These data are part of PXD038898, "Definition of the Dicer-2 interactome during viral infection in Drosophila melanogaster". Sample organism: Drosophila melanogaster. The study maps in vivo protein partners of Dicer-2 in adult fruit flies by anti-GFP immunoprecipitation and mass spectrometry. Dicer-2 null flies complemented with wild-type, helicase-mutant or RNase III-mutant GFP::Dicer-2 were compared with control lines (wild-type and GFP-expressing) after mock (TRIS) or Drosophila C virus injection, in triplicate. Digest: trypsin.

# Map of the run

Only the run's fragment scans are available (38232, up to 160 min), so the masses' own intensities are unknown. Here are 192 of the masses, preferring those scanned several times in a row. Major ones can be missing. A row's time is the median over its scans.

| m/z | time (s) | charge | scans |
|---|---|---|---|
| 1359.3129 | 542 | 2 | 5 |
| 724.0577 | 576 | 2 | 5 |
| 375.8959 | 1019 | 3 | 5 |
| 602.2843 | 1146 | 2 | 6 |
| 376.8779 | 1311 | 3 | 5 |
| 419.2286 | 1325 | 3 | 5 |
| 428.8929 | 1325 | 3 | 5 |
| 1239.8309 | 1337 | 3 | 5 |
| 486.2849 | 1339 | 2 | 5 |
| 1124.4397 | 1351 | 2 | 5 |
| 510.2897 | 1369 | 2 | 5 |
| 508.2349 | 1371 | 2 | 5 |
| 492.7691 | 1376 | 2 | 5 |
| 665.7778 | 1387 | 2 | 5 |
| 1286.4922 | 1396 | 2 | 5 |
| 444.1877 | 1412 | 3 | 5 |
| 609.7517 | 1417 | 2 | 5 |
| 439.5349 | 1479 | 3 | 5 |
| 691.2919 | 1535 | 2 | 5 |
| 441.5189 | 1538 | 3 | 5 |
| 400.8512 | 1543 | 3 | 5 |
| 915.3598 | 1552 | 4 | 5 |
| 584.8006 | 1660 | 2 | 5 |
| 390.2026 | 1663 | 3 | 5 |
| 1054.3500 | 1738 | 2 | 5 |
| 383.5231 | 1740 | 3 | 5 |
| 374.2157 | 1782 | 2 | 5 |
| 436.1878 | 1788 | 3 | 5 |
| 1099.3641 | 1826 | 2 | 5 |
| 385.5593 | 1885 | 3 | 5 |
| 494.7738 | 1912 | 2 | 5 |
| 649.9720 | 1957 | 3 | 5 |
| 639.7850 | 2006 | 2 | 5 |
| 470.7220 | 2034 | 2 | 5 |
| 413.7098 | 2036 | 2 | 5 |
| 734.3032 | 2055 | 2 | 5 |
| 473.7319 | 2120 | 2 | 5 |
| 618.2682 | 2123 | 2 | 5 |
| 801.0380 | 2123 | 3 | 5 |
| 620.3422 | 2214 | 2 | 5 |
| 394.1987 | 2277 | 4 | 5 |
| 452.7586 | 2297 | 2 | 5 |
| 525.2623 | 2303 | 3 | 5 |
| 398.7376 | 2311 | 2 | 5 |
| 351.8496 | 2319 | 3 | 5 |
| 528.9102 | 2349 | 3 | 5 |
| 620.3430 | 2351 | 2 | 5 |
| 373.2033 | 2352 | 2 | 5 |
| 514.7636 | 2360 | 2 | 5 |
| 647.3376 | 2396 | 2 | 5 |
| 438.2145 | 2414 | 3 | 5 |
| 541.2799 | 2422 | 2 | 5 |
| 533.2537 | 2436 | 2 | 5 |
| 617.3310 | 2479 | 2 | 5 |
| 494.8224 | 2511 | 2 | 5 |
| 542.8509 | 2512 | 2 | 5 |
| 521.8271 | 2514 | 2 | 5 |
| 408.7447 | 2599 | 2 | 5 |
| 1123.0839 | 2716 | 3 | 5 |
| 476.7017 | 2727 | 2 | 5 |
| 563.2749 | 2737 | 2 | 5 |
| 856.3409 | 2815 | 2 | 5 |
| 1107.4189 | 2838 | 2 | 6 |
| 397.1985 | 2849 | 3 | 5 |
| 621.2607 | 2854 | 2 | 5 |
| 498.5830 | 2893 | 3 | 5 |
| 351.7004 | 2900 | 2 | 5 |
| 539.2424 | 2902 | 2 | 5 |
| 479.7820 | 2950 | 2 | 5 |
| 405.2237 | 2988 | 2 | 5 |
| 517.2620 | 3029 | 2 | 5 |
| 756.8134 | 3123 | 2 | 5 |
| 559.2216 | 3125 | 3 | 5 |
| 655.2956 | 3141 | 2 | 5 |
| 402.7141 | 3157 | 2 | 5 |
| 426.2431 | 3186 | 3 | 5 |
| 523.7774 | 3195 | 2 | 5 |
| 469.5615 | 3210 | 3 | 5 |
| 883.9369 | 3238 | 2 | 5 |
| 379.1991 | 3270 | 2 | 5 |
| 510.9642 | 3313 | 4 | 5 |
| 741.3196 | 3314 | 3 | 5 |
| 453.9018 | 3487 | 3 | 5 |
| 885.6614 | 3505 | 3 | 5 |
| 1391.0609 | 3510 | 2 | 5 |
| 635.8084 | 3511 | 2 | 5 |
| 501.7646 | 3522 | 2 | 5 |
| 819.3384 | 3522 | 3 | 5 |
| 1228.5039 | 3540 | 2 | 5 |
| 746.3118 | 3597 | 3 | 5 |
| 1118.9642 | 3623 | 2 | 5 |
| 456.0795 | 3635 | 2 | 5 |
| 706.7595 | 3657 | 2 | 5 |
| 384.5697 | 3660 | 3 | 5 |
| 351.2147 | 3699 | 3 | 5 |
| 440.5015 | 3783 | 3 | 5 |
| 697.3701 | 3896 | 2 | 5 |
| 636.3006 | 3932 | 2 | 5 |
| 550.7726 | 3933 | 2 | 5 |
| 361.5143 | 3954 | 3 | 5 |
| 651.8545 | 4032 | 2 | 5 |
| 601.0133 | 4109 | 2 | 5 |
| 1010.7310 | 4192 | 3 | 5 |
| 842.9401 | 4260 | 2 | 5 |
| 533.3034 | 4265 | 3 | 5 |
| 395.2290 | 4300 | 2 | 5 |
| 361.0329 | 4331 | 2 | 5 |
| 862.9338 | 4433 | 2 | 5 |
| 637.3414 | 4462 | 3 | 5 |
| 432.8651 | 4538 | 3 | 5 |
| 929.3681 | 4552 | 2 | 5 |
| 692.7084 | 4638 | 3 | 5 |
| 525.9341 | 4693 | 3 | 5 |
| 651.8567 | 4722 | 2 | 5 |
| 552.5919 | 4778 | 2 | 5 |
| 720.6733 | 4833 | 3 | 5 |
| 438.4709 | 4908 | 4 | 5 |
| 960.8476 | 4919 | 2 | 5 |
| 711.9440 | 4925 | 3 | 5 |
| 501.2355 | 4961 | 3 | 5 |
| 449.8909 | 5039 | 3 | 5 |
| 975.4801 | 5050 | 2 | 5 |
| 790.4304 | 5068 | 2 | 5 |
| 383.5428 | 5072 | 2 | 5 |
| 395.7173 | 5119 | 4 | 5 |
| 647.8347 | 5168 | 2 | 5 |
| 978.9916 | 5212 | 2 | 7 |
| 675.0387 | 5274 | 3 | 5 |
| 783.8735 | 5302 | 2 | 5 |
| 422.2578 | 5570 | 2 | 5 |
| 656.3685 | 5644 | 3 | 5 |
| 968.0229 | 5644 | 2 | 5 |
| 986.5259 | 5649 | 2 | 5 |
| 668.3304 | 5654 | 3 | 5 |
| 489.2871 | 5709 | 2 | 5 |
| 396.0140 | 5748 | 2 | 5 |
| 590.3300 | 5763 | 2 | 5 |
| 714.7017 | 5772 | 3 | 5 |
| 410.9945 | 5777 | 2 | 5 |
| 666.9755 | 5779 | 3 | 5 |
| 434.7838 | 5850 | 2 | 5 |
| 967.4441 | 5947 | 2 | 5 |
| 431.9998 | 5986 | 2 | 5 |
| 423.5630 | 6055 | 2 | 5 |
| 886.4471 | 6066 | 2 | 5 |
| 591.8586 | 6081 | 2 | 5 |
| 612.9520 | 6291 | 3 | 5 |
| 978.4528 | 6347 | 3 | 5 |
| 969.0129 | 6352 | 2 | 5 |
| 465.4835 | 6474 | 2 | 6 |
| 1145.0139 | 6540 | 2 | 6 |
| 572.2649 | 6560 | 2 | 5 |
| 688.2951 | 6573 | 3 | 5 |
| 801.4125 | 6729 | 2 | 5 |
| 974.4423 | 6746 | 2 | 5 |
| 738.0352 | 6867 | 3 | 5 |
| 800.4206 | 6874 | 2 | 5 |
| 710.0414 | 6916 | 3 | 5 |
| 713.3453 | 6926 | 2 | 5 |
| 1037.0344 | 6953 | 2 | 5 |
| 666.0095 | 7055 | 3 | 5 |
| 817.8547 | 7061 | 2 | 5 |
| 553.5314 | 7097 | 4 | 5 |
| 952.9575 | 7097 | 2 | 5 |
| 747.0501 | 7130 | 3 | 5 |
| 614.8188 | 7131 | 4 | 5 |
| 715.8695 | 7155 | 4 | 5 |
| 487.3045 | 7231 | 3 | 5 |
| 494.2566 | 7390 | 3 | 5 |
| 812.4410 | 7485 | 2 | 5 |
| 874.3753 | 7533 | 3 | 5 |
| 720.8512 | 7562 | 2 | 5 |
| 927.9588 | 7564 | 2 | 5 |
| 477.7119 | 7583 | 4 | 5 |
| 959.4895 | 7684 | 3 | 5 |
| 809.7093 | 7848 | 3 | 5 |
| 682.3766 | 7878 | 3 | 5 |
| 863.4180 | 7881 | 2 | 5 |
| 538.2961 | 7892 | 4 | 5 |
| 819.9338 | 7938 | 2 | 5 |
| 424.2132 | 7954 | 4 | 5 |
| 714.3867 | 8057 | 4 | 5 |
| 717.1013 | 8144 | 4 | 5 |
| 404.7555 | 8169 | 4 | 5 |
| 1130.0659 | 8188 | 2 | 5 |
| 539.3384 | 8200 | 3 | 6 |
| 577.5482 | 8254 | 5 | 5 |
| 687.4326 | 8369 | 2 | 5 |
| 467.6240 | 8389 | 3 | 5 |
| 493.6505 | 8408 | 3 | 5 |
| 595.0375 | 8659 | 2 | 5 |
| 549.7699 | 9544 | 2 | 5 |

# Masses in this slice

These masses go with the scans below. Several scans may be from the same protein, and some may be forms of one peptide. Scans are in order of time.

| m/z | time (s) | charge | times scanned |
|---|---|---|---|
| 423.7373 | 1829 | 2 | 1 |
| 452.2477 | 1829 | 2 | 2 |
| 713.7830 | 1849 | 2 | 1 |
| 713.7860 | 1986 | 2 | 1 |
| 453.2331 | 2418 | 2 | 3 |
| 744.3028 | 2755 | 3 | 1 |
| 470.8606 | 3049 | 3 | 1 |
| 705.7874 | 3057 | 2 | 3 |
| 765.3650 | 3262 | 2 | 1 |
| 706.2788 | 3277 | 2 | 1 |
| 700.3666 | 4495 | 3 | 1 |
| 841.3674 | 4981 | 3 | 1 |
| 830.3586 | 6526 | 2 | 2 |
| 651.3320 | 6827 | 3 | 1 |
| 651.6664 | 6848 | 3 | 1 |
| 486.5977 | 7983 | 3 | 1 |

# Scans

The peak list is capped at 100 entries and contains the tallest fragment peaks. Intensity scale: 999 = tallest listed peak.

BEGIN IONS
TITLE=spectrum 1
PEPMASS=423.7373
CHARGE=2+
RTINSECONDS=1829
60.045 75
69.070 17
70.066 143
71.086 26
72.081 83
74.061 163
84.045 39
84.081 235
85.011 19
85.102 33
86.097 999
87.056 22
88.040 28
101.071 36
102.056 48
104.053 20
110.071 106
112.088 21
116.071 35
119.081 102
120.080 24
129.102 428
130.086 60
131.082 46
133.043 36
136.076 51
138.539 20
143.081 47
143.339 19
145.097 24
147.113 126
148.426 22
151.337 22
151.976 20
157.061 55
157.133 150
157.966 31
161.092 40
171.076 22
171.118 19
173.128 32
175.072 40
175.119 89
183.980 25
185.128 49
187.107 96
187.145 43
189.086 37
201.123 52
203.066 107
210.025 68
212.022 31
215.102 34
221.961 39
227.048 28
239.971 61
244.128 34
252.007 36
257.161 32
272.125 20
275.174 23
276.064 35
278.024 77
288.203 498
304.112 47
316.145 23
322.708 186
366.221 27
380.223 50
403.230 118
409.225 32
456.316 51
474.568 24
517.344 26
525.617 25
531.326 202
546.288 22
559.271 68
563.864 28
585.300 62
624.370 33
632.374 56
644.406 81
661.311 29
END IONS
Suggested sequence: SDIKDIR
ID confidence: 99%
Peak assignments: 60.05 a(1); 84.08 immonium K-NH3; 86.10 immonium L/I; 88.04 immonium D; 112.09 immonium R-NH3; 175.07 a(2); 175.12 y(1); 203.07 b(2); 244.13 internal KD; 257.16 y(4)-H2O 2+; 288.20 y(2); 316.15 b(3); 322.71 y(5) 2+; 380.22 y(6) 2+; 403.23 y(3); 531.33 y(4); 559.27 b(5); 644.41 y(5)

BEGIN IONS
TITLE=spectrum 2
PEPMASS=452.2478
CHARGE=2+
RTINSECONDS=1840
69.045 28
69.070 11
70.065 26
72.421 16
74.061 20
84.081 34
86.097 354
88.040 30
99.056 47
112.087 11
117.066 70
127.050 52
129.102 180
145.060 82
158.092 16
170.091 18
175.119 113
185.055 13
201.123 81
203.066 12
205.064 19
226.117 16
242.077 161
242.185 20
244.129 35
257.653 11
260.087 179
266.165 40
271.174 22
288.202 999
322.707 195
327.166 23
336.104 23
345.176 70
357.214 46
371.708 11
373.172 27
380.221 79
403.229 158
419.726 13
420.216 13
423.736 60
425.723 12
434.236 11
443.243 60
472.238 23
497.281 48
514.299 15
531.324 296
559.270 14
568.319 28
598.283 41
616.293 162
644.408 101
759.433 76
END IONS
Against scan 1, this peptide measures about 57.02 Da heavier. Recurring here: scan 1's y(1), y(2), y(3), y(4), y(5), y(5) 2+ and y(6) 2+. Shifted by that mass: that scan's b(2) to 260.09 (b(3) here), b(3) to 373.17 (b(4) here), b(5) to 616.29 (b(6) here).
Suggested sequence: GSDIKDIR
ID confidence: 99%
Peak assignments: 84.08 immonium K-NH3; 86.10 immonium L/I; 88.04 immonium D; 112.09 immonium R-NH3; 117.07 a(2); 127.05 b(2)-H2O; 145.06 b(2); 158.09 y(1)-NH3; 175.12 y(1); 185.06 internal SD-H2O; 203.07 internal SD; 242.08 b(3)-H2O; 242.19 internal IK; 244.13 internal KD; 257.65 y(4)-NH3 2+; 260.09 b(3); 266.17 y(4) 2+; 271.17 y(2)-NH3; 288.20 y(2); 322.71 y(5) 2+; 345.18 a(4); 357.21 internal DIK; 371.71 y(6)-NH3 2+; 373.17 b(4); 380.22 y(6) 2+; 403.23 y(3); 423.74 y(7) 2+; 443.24 p-H2O 2+; 472.24 internal DIKD; 514.30 y(4)-NH3; 531.32 y(4); 598.28 b(6)-H2O; 616.29 b(6); 644.41 y(5); 759.43 y(6)

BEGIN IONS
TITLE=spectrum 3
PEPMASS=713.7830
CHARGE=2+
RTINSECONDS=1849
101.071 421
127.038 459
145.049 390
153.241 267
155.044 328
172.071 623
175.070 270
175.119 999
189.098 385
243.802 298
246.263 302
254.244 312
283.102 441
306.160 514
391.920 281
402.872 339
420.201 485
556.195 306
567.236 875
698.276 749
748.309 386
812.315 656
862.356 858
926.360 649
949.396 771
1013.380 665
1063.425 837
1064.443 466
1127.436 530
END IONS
Suggested sequence: GNQNSNNMM(+15.99)NMR
ID confidence: 70%
Other possibilities: GNQNSNNMMNM(+15.99)R, probability 25%
Localization is not certain.
Peak assignments for the leading candidate: 101.07 immonium Q; 155.04 b(2)-NH3; 172.07 b(2); 175.12 y(1); 283.10 b(3)-NH3; 306.16 y(2); 420.20 y(3); 567.24 y(4); 698.28 y(5); 812.32 y(6); 926.36 y(7); 949.40 y(8)-CH4SO; 1127.44 y(9)

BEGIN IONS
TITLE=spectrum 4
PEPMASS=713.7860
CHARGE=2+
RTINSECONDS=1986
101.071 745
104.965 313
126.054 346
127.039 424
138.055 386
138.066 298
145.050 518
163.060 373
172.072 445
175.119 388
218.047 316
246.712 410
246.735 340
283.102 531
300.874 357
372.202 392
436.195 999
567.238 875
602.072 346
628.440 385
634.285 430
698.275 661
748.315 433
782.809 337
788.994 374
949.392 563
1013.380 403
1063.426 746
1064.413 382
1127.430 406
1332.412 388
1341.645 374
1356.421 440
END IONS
Suggested sequence: GNQNSNNMMNM(+15.99)R
ID confidence: 90%
Other possibilities: GNQNSNNMM(+15.99)NMR, probability 10%
Localization is not certain.
Peak assignments for the leading candidate: 101.07 immonium Q; 172.07 b(2); 175.12 y(1); 283.10 b(3)-NH3; 436.20 y(3); 567.24 y(4); 698.28 y(5); 748.32 y(6)-CH4SO; 949.39 y(8)-CH4SO; 1013.38 y(8); 1127.43 y(9)

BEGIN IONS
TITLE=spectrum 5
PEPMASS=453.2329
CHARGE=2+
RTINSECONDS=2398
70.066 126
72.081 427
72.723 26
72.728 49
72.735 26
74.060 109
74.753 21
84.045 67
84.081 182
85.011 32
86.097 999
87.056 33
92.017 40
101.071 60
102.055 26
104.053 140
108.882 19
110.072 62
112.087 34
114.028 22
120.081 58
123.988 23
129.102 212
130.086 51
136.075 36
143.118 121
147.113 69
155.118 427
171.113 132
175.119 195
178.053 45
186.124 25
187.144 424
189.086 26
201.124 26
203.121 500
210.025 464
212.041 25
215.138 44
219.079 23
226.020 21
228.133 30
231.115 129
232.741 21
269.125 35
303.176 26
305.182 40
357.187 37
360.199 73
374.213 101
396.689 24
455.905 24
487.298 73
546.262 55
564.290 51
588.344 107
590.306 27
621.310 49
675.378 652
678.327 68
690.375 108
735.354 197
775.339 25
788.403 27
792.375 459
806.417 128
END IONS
Suggested sequence: LGGGGGFGQR
ID confidence: 99%
Peak assignments: 84.05 immonium Q-NH3; 86.10 immonium L/I; 101.07 immonium Q; 112.09 immonium R-NH3; 120.08 immonium F; 143.12 a(2); 171.11 b(2); 175.12 y(1); 228.13 b(3); 303.18 y(2); 360.20 y(3); 396.69 y(9) 2+; 546.26 b(7); 564.29 y(5); 621.31 y(6); 678.33 y(7); 735.35 y(8); 775.34 y(9)-NH3; 792.38 y(9)

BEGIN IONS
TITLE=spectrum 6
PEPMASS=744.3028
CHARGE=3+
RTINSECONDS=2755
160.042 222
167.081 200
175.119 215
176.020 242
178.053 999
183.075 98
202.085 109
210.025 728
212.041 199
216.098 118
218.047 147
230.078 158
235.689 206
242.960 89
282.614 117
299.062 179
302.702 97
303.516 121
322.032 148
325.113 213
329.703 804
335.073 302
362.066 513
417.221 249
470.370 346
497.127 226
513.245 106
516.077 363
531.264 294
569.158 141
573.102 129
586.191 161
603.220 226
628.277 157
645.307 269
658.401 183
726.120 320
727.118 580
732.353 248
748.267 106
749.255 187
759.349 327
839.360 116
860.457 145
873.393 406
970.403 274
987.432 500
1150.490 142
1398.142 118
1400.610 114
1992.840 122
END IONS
Suggested sequence: QMDNNYSNNYNNNNNNQR
ID confidence: 99%
Peak assignments: 175.12 y(1); 417.22 y(3); 531.26 y(4); 586.19 b(5)-NH3; 603.22 b(5); 628.28 y(5)-NH3; 645.31 y(5); 748.27 b(6)-H2O; 749.26 b(6)-NH3; 759.35 y(6); 873.39 y(7); 970.40 y(8)-NH3; 987.43 y(8); 1150.49 y(9)

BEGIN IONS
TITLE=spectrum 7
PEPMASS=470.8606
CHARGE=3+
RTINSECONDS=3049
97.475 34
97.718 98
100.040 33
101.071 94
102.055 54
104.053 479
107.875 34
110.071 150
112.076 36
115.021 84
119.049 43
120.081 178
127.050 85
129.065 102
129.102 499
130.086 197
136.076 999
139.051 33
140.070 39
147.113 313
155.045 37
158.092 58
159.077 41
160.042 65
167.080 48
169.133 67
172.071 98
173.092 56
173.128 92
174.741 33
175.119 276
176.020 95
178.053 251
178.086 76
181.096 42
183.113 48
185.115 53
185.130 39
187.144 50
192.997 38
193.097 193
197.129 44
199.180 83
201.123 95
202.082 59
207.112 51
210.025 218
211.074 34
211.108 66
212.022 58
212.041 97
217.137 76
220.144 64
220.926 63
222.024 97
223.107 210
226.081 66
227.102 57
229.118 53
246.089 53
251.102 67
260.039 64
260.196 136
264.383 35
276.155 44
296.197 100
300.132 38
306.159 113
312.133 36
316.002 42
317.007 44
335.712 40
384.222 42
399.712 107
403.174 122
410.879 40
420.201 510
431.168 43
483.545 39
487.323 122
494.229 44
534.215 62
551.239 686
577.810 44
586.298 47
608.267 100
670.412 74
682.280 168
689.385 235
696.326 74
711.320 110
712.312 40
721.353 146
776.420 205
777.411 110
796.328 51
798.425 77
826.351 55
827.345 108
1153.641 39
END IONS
Compared with scan 4, this peptide measures about 16.00 Da lighter. The peaks in common include that scan's b(2) and y(1). Shifted by that mass: scan 4's y(3) to 420.20, y(4) to 551.24, y(5) to 682.28.
Suggested sequence: GNQNSNNMMNMR
ID confidence: 99%
Peak assignments: 101.07 immonium Q; 104.05 immonium M; 155.05 b(2)-NH3; 158.09 y(1)-NH3; 172.07 b(2); 175.12 y(1); 300.13 b(3); 306.16 y(2); 403.17 y(3)-NH3; 420.20 y(3); 534.22 y(4)-NH3; 551.24 y(4); 682.28 y(5); 796.33 y(6)

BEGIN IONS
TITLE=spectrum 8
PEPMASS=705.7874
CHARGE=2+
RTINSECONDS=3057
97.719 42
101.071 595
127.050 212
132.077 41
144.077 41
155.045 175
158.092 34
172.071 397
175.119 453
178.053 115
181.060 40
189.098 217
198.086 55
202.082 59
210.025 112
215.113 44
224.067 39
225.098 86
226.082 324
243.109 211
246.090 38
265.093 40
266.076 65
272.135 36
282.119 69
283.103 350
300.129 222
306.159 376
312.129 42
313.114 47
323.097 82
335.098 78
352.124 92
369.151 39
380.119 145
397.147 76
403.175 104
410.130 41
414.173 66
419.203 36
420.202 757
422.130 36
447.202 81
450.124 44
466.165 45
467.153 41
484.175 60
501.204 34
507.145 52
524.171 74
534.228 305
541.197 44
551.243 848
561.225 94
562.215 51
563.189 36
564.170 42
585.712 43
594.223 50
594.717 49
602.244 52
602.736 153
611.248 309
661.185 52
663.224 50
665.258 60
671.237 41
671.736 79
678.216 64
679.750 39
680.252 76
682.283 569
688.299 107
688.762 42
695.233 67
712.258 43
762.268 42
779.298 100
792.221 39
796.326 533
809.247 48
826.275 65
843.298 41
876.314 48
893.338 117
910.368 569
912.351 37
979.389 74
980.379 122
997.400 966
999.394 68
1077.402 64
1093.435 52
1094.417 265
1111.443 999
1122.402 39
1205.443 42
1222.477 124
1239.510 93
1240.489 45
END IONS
Same neutral mass as scan 7, at another charge and at about the same time. The peaks in common include that scan's b(2), b(3), y(1), y(2), y(3), y(4), y(5) and y(6).
Suggested sequence: GNQNSNNMMNMR
ID confidence: 99%
Peak assignments: 101.07 immonium Q; 144.08 a(2); 155.05 b(2)-NH3; 158.09 y(1)-NH3; 172.07 b(2); 175.12 y(1); 202.08 internal NS; 215.11 internal NQ-CO; 243.11 internal NQ; 246.09 internal NM; 272.14 a(3); 282.12 b(3)-H2O; 283.10 b(3)-NH3; 300.13 b(3); 306.16 y(2); 397.15 b(4)-NH3; 403.18 y(3)-NH3; 414.17 b(4); 420.20 y(3); 484.18 b(5)-NH3; 501.20 b(5); 551.24 y(4); 611.25 y(10)-H2O 2+; 665.26 y(5)-NH3; 682.28 y(5); 712.26 b(7)-NH3; 779.30 y(6)-NH3; 796.33 y(6); 843.30 b(8)-NH3; 893.34 y(7)-NH3; 910.37 y(7); 979.39 y(8)-H2O; 980.38 y(8)-NH3; 997.40 y(8); 1093.44 y(9)-H2O; 1094.42 y(9)-NH3; 1111.44 y(9); 1222.48 y(10)-NH3; 1239.51 y(10)

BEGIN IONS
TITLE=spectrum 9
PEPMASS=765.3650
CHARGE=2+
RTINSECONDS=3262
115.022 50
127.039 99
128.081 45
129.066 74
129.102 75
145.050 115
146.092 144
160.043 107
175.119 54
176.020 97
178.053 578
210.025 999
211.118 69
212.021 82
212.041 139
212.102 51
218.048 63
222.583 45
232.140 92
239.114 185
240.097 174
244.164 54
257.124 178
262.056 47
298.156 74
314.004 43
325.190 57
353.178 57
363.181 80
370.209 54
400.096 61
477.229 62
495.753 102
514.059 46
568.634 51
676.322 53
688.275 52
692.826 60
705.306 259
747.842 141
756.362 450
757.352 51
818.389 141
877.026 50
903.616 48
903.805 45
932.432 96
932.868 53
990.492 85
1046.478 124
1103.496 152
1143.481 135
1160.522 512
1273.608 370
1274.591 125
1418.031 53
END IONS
Suggested sequence: QQIGGNNLNNNMGR
ID confidence: 99%
Peak assignments: 175.12 y(1); 232.14 y(2); 239.11 b(2)-H2O; 240.10 b(2)-NH3; 257.12 b(2); 353.18 b(3)-NH3; 363.18 y(3); 370.21 b(3); 477.23 y(4); 688.28 y(6)-NH3; 692.83 y(13)-NH3 2+; 705.31 y(6); 756.36 p-H2O 2+; 818.39 y(7); 932.43 y(8); 1046.48 y(9); 1103.50 y(10); 1143.48 y(11)-NH3; 1160.52 y(11); 1273.61 y(12)

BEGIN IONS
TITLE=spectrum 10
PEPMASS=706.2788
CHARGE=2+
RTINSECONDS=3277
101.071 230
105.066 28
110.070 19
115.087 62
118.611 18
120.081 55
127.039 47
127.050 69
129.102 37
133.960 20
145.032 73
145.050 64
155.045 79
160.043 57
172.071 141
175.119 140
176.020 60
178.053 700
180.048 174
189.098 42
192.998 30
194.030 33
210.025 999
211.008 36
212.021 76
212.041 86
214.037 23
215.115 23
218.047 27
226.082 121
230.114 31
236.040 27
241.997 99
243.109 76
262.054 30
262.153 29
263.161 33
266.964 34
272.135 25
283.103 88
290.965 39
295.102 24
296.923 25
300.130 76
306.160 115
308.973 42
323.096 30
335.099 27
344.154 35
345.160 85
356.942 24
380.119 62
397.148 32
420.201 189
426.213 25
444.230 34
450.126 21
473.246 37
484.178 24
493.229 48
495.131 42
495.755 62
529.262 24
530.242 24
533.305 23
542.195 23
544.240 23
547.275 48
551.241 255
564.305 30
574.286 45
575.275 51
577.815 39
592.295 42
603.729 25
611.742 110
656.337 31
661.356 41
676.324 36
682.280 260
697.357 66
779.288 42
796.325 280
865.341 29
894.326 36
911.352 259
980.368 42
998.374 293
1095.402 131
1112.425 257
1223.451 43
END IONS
Relative to scan 8, the neutral mass is about 0.98 Da heavier. The peaks in common include scan 8's b(2), b(3), y(1), y(2), y(3), y(4), y(5) and y(6). Shifted by that mass: scan 8's y(7) to 911.35, y(8) to 998.37, y(9) to 1112.43.
Suggested sequence: GNQNSN(+0.98)NMMNMR
ID confidence: 99%
Peak assignments: 101.07 immonium Q; 155.05 b(2)-NH3; 172.07 b(2); 175.12 y(1); 272.14 a(3); 283.10 b(3)-NH3; 300.13 b(3); 306.16 y(2); 397.15 b(4)-NH3; 420.20 y(3); 484.18 b(5)-NH3; 551.24 y(4); 611.74 y(10)-H2O 2+; 682.28 y(5); 796.33 y(6); 894.33 y(7)-NH3; 911.35 y(7); 980.37 y(8)-H2O; 998.37 y(8); 1095.40 y(9)-NH3; 1112.43 y(9); 1223.45 y(10)-NH3

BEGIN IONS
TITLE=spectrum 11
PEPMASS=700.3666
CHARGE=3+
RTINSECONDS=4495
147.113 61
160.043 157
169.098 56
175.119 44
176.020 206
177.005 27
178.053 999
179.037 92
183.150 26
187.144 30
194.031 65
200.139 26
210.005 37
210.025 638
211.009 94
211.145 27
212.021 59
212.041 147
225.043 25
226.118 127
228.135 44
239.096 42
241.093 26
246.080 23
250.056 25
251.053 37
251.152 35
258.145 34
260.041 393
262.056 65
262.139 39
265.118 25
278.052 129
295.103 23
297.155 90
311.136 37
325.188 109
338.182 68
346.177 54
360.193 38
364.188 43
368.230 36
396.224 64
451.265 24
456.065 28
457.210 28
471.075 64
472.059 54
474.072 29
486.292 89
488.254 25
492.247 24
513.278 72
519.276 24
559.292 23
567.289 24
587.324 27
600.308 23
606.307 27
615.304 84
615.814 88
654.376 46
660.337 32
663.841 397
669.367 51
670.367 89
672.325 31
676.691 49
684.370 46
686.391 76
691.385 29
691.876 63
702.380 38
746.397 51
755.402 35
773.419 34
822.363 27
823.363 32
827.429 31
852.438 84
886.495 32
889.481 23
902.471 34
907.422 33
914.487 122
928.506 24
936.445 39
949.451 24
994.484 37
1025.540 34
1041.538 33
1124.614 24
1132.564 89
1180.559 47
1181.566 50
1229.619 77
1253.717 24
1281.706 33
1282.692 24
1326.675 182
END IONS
Suggested sequence: no confident match

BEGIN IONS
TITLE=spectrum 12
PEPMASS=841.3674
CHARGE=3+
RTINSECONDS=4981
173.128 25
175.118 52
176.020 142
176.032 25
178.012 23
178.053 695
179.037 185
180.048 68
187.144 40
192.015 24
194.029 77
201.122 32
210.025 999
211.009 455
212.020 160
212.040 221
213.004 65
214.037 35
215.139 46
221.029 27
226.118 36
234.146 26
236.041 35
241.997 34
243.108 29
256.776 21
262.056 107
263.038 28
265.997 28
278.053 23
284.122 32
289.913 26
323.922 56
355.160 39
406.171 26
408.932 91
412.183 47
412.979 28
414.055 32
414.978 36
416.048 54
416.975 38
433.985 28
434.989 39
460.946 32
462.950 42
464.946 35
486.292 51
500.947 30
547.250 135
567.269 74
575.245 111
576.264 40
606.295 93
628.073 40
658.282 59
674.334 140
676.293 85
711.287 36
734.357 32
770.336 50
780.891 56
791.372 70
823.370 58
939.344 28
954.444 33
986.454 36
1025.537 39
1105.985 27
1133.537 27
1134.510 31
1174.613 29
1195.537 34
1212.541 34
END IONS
Suggested sequence: NQYYNNNGNGGINSGYGGAPGYNR selected as M+1
ID confidence: 60%
Other possibilities: NQYYNNNGN(+0.98)GGINSGYGGAPGYNR, probability 10%; NQYYNNN(+0.98)GNGGINSGYGGAPGYNR, probability 10%
The 1 Da shift has two readings: isotope or deamidation.
Peak assignments for the leading candidate: 175.12 y(1); 243.11 b(2); 406.17 b(3); 606.30 y(5); 734.36 y(7); 791.37 y(8); 954.44 y(9); 1212.54 y(12)

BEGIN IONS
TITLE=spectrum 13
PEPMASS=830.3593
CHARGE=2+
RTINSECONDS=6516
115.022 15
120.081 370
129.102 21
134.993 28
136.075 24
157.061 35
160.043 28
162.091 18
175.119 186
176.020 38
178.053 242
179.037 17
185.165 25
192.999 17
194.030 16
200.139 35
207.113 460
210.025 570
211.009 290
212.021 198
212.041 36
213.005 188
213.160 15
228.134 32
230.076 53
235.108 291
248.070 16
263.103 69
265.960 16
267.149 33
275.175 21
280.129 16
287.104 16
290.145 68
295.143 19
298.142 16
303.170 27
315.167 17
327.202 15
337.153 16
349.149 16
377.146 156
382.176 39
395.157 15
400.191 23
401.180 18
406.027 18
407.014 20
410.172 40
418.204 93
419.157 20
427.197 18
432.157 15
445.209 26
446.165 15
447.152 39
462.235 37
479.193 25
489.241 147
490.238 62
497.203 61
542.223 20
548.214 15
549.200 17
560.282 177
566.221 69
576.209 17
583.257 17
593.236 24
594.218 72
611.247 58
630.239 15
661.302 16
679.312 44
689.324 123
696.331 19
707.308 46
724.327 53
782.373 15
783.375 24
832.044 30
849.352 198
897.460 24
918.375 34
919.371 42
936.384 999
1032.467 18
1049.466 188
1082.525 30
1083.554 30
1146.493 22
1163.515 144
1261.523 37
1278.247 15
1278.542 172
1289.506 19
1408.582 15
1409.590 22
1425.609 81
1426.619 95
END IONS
Suggested sequence: SFFDNISC(+57.02)EAAQDR
ID confidence: 99%
Peak assignments: 120.08 immonium F; 175.12 y(1); 200.14 internal NI-CO; 207.11 a(2); 228.13 internal NI; 230.08 internal DN; 235.11 b(2); 248.07 internal SC(+57.02); 263.10 internal FD; 267.15 internal FF-CO; 290.15 y(2); 295.14 internal FF; 315.17 internal NIS; 377.15 internal FDN; 382.18 b(3); 400.19 y(3)-H2O; 401.18 y(3)-NH3; 410.17 internal FFD; 418.20 y(3); 432.16 internal C(+57.02)EAA; 479.19 b(4)-H2O; 489.24 y(4); 497.20 b(4); 560.28 y(5); 593.24 b(5)-H2O; 594.22 b(5)-NH3; 611.25 b(5); 689.32 y(6); 696.33 a(6); 707.31 b(6)-NH3; 724.33 b(6); 849.35 y(7); 918.38 y(8)-H2O; 936.38 y(8); 1049.47 y(9); 1146.49 y(10)-NH3; 1163.52 y(10); 1278.54 y(11); 1408.58 y(12)-NH3; 1409.59 y(12)-NH3 iso1; 1425.61 y(12); 1426.62 y(12) iso1

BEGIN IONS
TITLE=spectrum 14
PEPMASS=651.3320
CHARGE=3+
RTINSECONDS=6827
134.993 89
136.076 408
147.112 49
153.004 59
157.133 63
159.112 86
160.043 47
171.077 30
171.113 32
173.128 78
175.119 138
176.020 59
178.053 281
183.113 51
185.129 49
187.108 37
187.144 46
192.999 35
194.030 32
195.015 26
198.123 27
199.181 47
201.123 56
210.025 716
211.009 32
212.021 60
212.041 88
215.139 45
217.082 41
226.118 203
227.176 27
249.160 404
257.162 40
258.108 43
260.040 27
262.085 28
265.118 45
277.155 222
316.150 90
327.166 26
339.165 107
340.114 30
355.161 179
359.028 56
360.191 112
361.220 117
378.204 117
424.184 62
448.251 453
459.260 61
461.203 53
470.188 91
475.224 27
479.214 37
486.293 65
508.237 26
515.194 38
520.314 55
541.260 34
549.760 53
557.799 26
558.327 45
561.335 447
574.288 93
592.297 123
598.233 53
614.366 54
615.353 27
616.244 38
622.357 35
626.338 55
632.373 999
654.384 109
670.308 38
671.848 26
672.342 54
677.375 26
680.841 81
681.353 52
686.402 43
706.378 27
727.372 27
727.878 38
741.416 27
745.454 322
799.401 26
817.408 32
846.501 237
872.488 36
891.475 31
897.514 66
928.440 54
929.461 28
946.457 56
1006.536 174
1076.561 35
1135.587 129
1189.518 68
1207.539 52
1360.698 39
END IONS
Suggested sequence: LYTVDPQEC(+57.02)TIALSSVR
ID confidence: 99%
Peak assignments: 136.08 immonium Y; 157.13 internal IA-CO; 159.11 internal SV-CO; 173.13 internal TV-CO; 175.12 y(1); 183.11 internal TV-H2O; 185.13 internal IA; 187.11 internal SV; 187.14 internal TI-CO; 198.12 internal PQ-CO; 201.12 internal TV; 215.14 internal TI; 226.12 internal PQ; 249.16 a(2); 257.16 y(2)-NH3; 258.11 internal QE; 262.09 internal C(+57.02)T; 265.12 internal YT; 277.16 b(2); 316.15 internal TVD; 355.16 internal PQE; 360.19 b(3)-H2O; 361.22 y(3); 378.20 b(3); 448.25 y(4); 459.26 b(4)-H2O; 470.19 internal DPQE; 479.21 internal YTVD; 515.19 internal PQEC(+57.02); 561.34 y(5); 574.29 b(5)-H2O; 592.30 b(5); 614.37 y(6)-H2O; 615.35 y(6)-NH3; 616.24 internal PQEC(+57.02)T; 632.37 y(6); 671.85 y(12)-H2O 2+; 672.34 y(12)-NH3 2+; 680.84 y(12) 2+; 745.45 y(7); 799.40 b(7)-H2O; 817.41 b(7); 846.50 y(8); 928.44 b(8)-H2O; 946.46 b(8); 1006.54 y(9); 1135.59 y(10); 1189.52 b(10)-H2O; 1207.54 b(10); 1360.70 y(12)

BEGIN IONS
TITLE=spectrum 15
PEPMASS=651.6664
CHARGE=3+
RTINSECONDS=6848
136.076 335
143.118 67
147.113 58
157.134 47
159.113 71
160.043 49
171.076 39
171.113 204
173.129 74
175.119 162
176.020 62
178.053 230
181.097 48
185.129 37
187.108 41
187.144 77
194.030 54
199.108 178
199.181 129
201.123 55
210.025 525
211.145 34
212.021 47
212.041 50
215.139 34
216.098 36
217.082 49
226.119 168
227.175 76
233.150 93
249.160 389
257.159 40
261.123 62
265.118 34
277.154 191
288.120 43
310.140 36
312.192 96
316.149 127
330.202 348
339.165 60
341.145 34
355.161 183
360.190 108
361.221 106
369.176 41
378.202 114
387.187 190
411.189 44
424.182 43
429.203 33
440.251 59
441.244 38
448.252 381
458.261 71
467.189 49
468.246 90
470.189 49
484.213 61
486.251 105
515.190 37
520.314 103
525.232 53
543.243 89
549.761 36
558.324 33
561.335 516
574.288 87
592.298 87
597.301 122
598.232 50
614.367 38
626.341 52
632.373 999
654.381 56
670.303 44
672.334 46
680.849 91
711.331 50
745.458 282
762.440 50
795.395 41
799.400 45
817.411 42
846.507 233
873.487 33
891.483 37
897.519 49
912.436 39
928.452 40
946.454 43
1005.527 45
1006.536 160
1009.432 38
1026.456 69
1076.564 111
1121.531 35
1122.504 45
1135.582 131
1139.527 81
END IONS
Suggested sequence: LYTVDPQEC(+57.02)TIALSSVR selected as M+1
ID confidence: 99%
Peak assignments: 136.08 immonium Y; 157.13 internal IA-CO; 159.11 internal SV-CO; 173.13 internal TV-CO; 175.12 y(1); 185.13 internal IA; 187.11 internal SV; 187.14 internal TI-CO; 201.12 internal TV; 215.14 internal TI; 226.12 internal PQ; 249.16 a(2); 257.16 y(2)-NH3; 265.12 internal YT; 277.15 b(2); 316.15 internal TVD; 341.15 internal DPQ; 355.16 internal PQE; 360.19 b(3)-H2O; 361.22 y(3); 378.20 b(3); 448.25 y(4); 470.19 internal DPQE; 515.19 internal PQEC(+57.02); 561.34 y(5); 574.29 b(5)-H2O; 592.30 b(5); 614.37 y(6)-H2O; 632.37 y(6); 672.33 y(12)-NH3 2+; 680.85 y(12) 2+; 745.46 y(7); 799.40 b(7)-H2O; 817.41 b(7); 846.51 y(8); 946.45 b(8); 1006.54 y(9); 1135.58 y(10)

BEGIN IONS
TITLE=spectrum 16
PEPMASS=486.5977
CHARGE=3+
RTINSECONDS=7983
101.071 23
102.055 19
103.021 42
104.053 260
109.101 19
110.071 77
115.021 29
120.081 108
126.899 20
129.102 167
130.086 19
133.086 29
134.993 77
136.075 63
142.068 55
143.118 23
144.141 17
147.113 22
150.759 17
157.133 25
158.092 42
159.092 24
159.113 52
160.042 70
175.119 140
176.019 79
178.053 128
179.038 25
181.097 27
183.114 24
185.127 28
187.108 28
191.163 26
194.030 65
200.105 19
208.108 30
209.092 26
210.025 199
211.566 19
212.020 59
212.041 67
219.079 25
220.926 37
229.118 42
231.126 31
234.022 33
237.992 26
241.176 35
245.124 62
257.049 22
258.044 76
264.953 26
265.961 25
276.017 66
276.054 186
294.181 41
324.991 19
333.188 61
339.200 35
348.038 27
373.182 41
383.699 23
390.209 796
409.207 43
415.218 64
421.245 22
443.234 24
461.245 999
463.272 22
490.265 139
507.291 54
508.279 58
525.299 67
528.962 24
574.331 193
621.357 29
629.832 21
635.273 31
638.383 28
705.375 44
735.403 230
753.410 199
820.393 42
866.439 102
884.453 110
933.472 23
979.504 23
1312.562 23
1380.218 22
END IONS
Suggested sequence: QPISVLDMLAGASR
ID confidence: 99%
Peak assignments: 101.07 a(1); 104.05 immonium M; 157.13 internal LA-CO; 158.09 y(1)-NH3; 159.11 internal SV-CO; 175.12 y(1); 185.13 internal LA; 187.11 internal SV; 208.11 b(2)-H2O; 209.09 b(2)-NH3; 229.12 internal LD; 231.13 y(5) 2+; 245.12 y(2)-NH3; 333.19 y(3); 339.20 b(3); 373.18 y(4)-NH3; 390.21 y(4); 409.21 b(4)-NH3; 415.22 internal SVLD; 443.23 y(5)-H2O; 461.25 y(5); 507.29 b(5)-H2O; 508.28 b(5)-NH3; 525.30 b(5); 574.33 y(6); 621.36 b(6)-NH3; 638.38 b(6); 705.38 y(7); 735.40 b(7)-H2O; 753.41 b(7); 820.39 y(8); 866.44 b(8)-H2O; 884.45 b(8); 933.47 y(9)

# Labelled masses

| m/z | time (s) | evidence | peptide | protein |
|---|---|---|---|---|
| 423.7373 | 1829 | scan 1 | SDIKDIR | tral |
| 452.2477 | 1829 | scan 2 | GSDIKDIR | tral |
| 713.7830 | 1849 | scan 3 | GNQNSNNMM(+15.99)NMR (site uncertain) | tral |
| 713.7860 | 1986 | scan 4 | GNQNSNNMMNM(+15.99)R (site uncertain) | tral |
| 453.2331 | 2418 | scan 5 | LGGGGGFGQR | rin |
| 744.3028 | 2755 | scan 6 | QMDNNYSNNYNNNNNNQR | tral |
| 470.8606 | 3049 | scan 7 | GNQNSNNMMNMR | tral |
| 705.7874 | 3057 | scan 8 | GNQNSNNMMNMR | tral |
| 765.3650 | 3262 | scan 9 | QQIGGNNLNNNMGR | rin |
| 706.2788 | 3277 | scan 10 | GNQNSN(+0.98)NMMNMR | tral |
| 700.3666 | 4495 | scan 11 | unknown | - |
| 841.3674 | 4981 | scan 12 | NQYYNNNGNGGINSGYGGAPGYNR selected as M+1 (uncertain) | tral, if the peptide is right |
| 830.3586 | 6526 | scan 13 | SFFDNISC(+57.02)EAAQDR | tral |
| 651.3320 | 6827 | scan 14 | LYTVDPQEC(+57.02)TIALSSVR | tral |
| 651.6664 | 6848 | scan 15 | LYTVDPQEC(+57.02)TIALSSVR selected as M+1 | tral |
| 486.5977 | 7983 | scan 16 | QPISVLDMLAGASR | tral |

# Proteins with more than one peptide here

- Scans 1, 2, 3, 4, 6, 7, 8, 10, 13, 14, 15 and 16: 7 peptides of Trailer hitch, isoform H (tral, M9PF20). These scans cover residues 26-42, 69-76, 206-219, 308-325, 363-374 and 501-514 of its 657 residues. Scan 12 may belong here too.
- Scans 5 and 9: 2 peptides of Rasputin (rin, Q9NH72). These scans cover residues 591-604 and 649-658 of its 690 residues.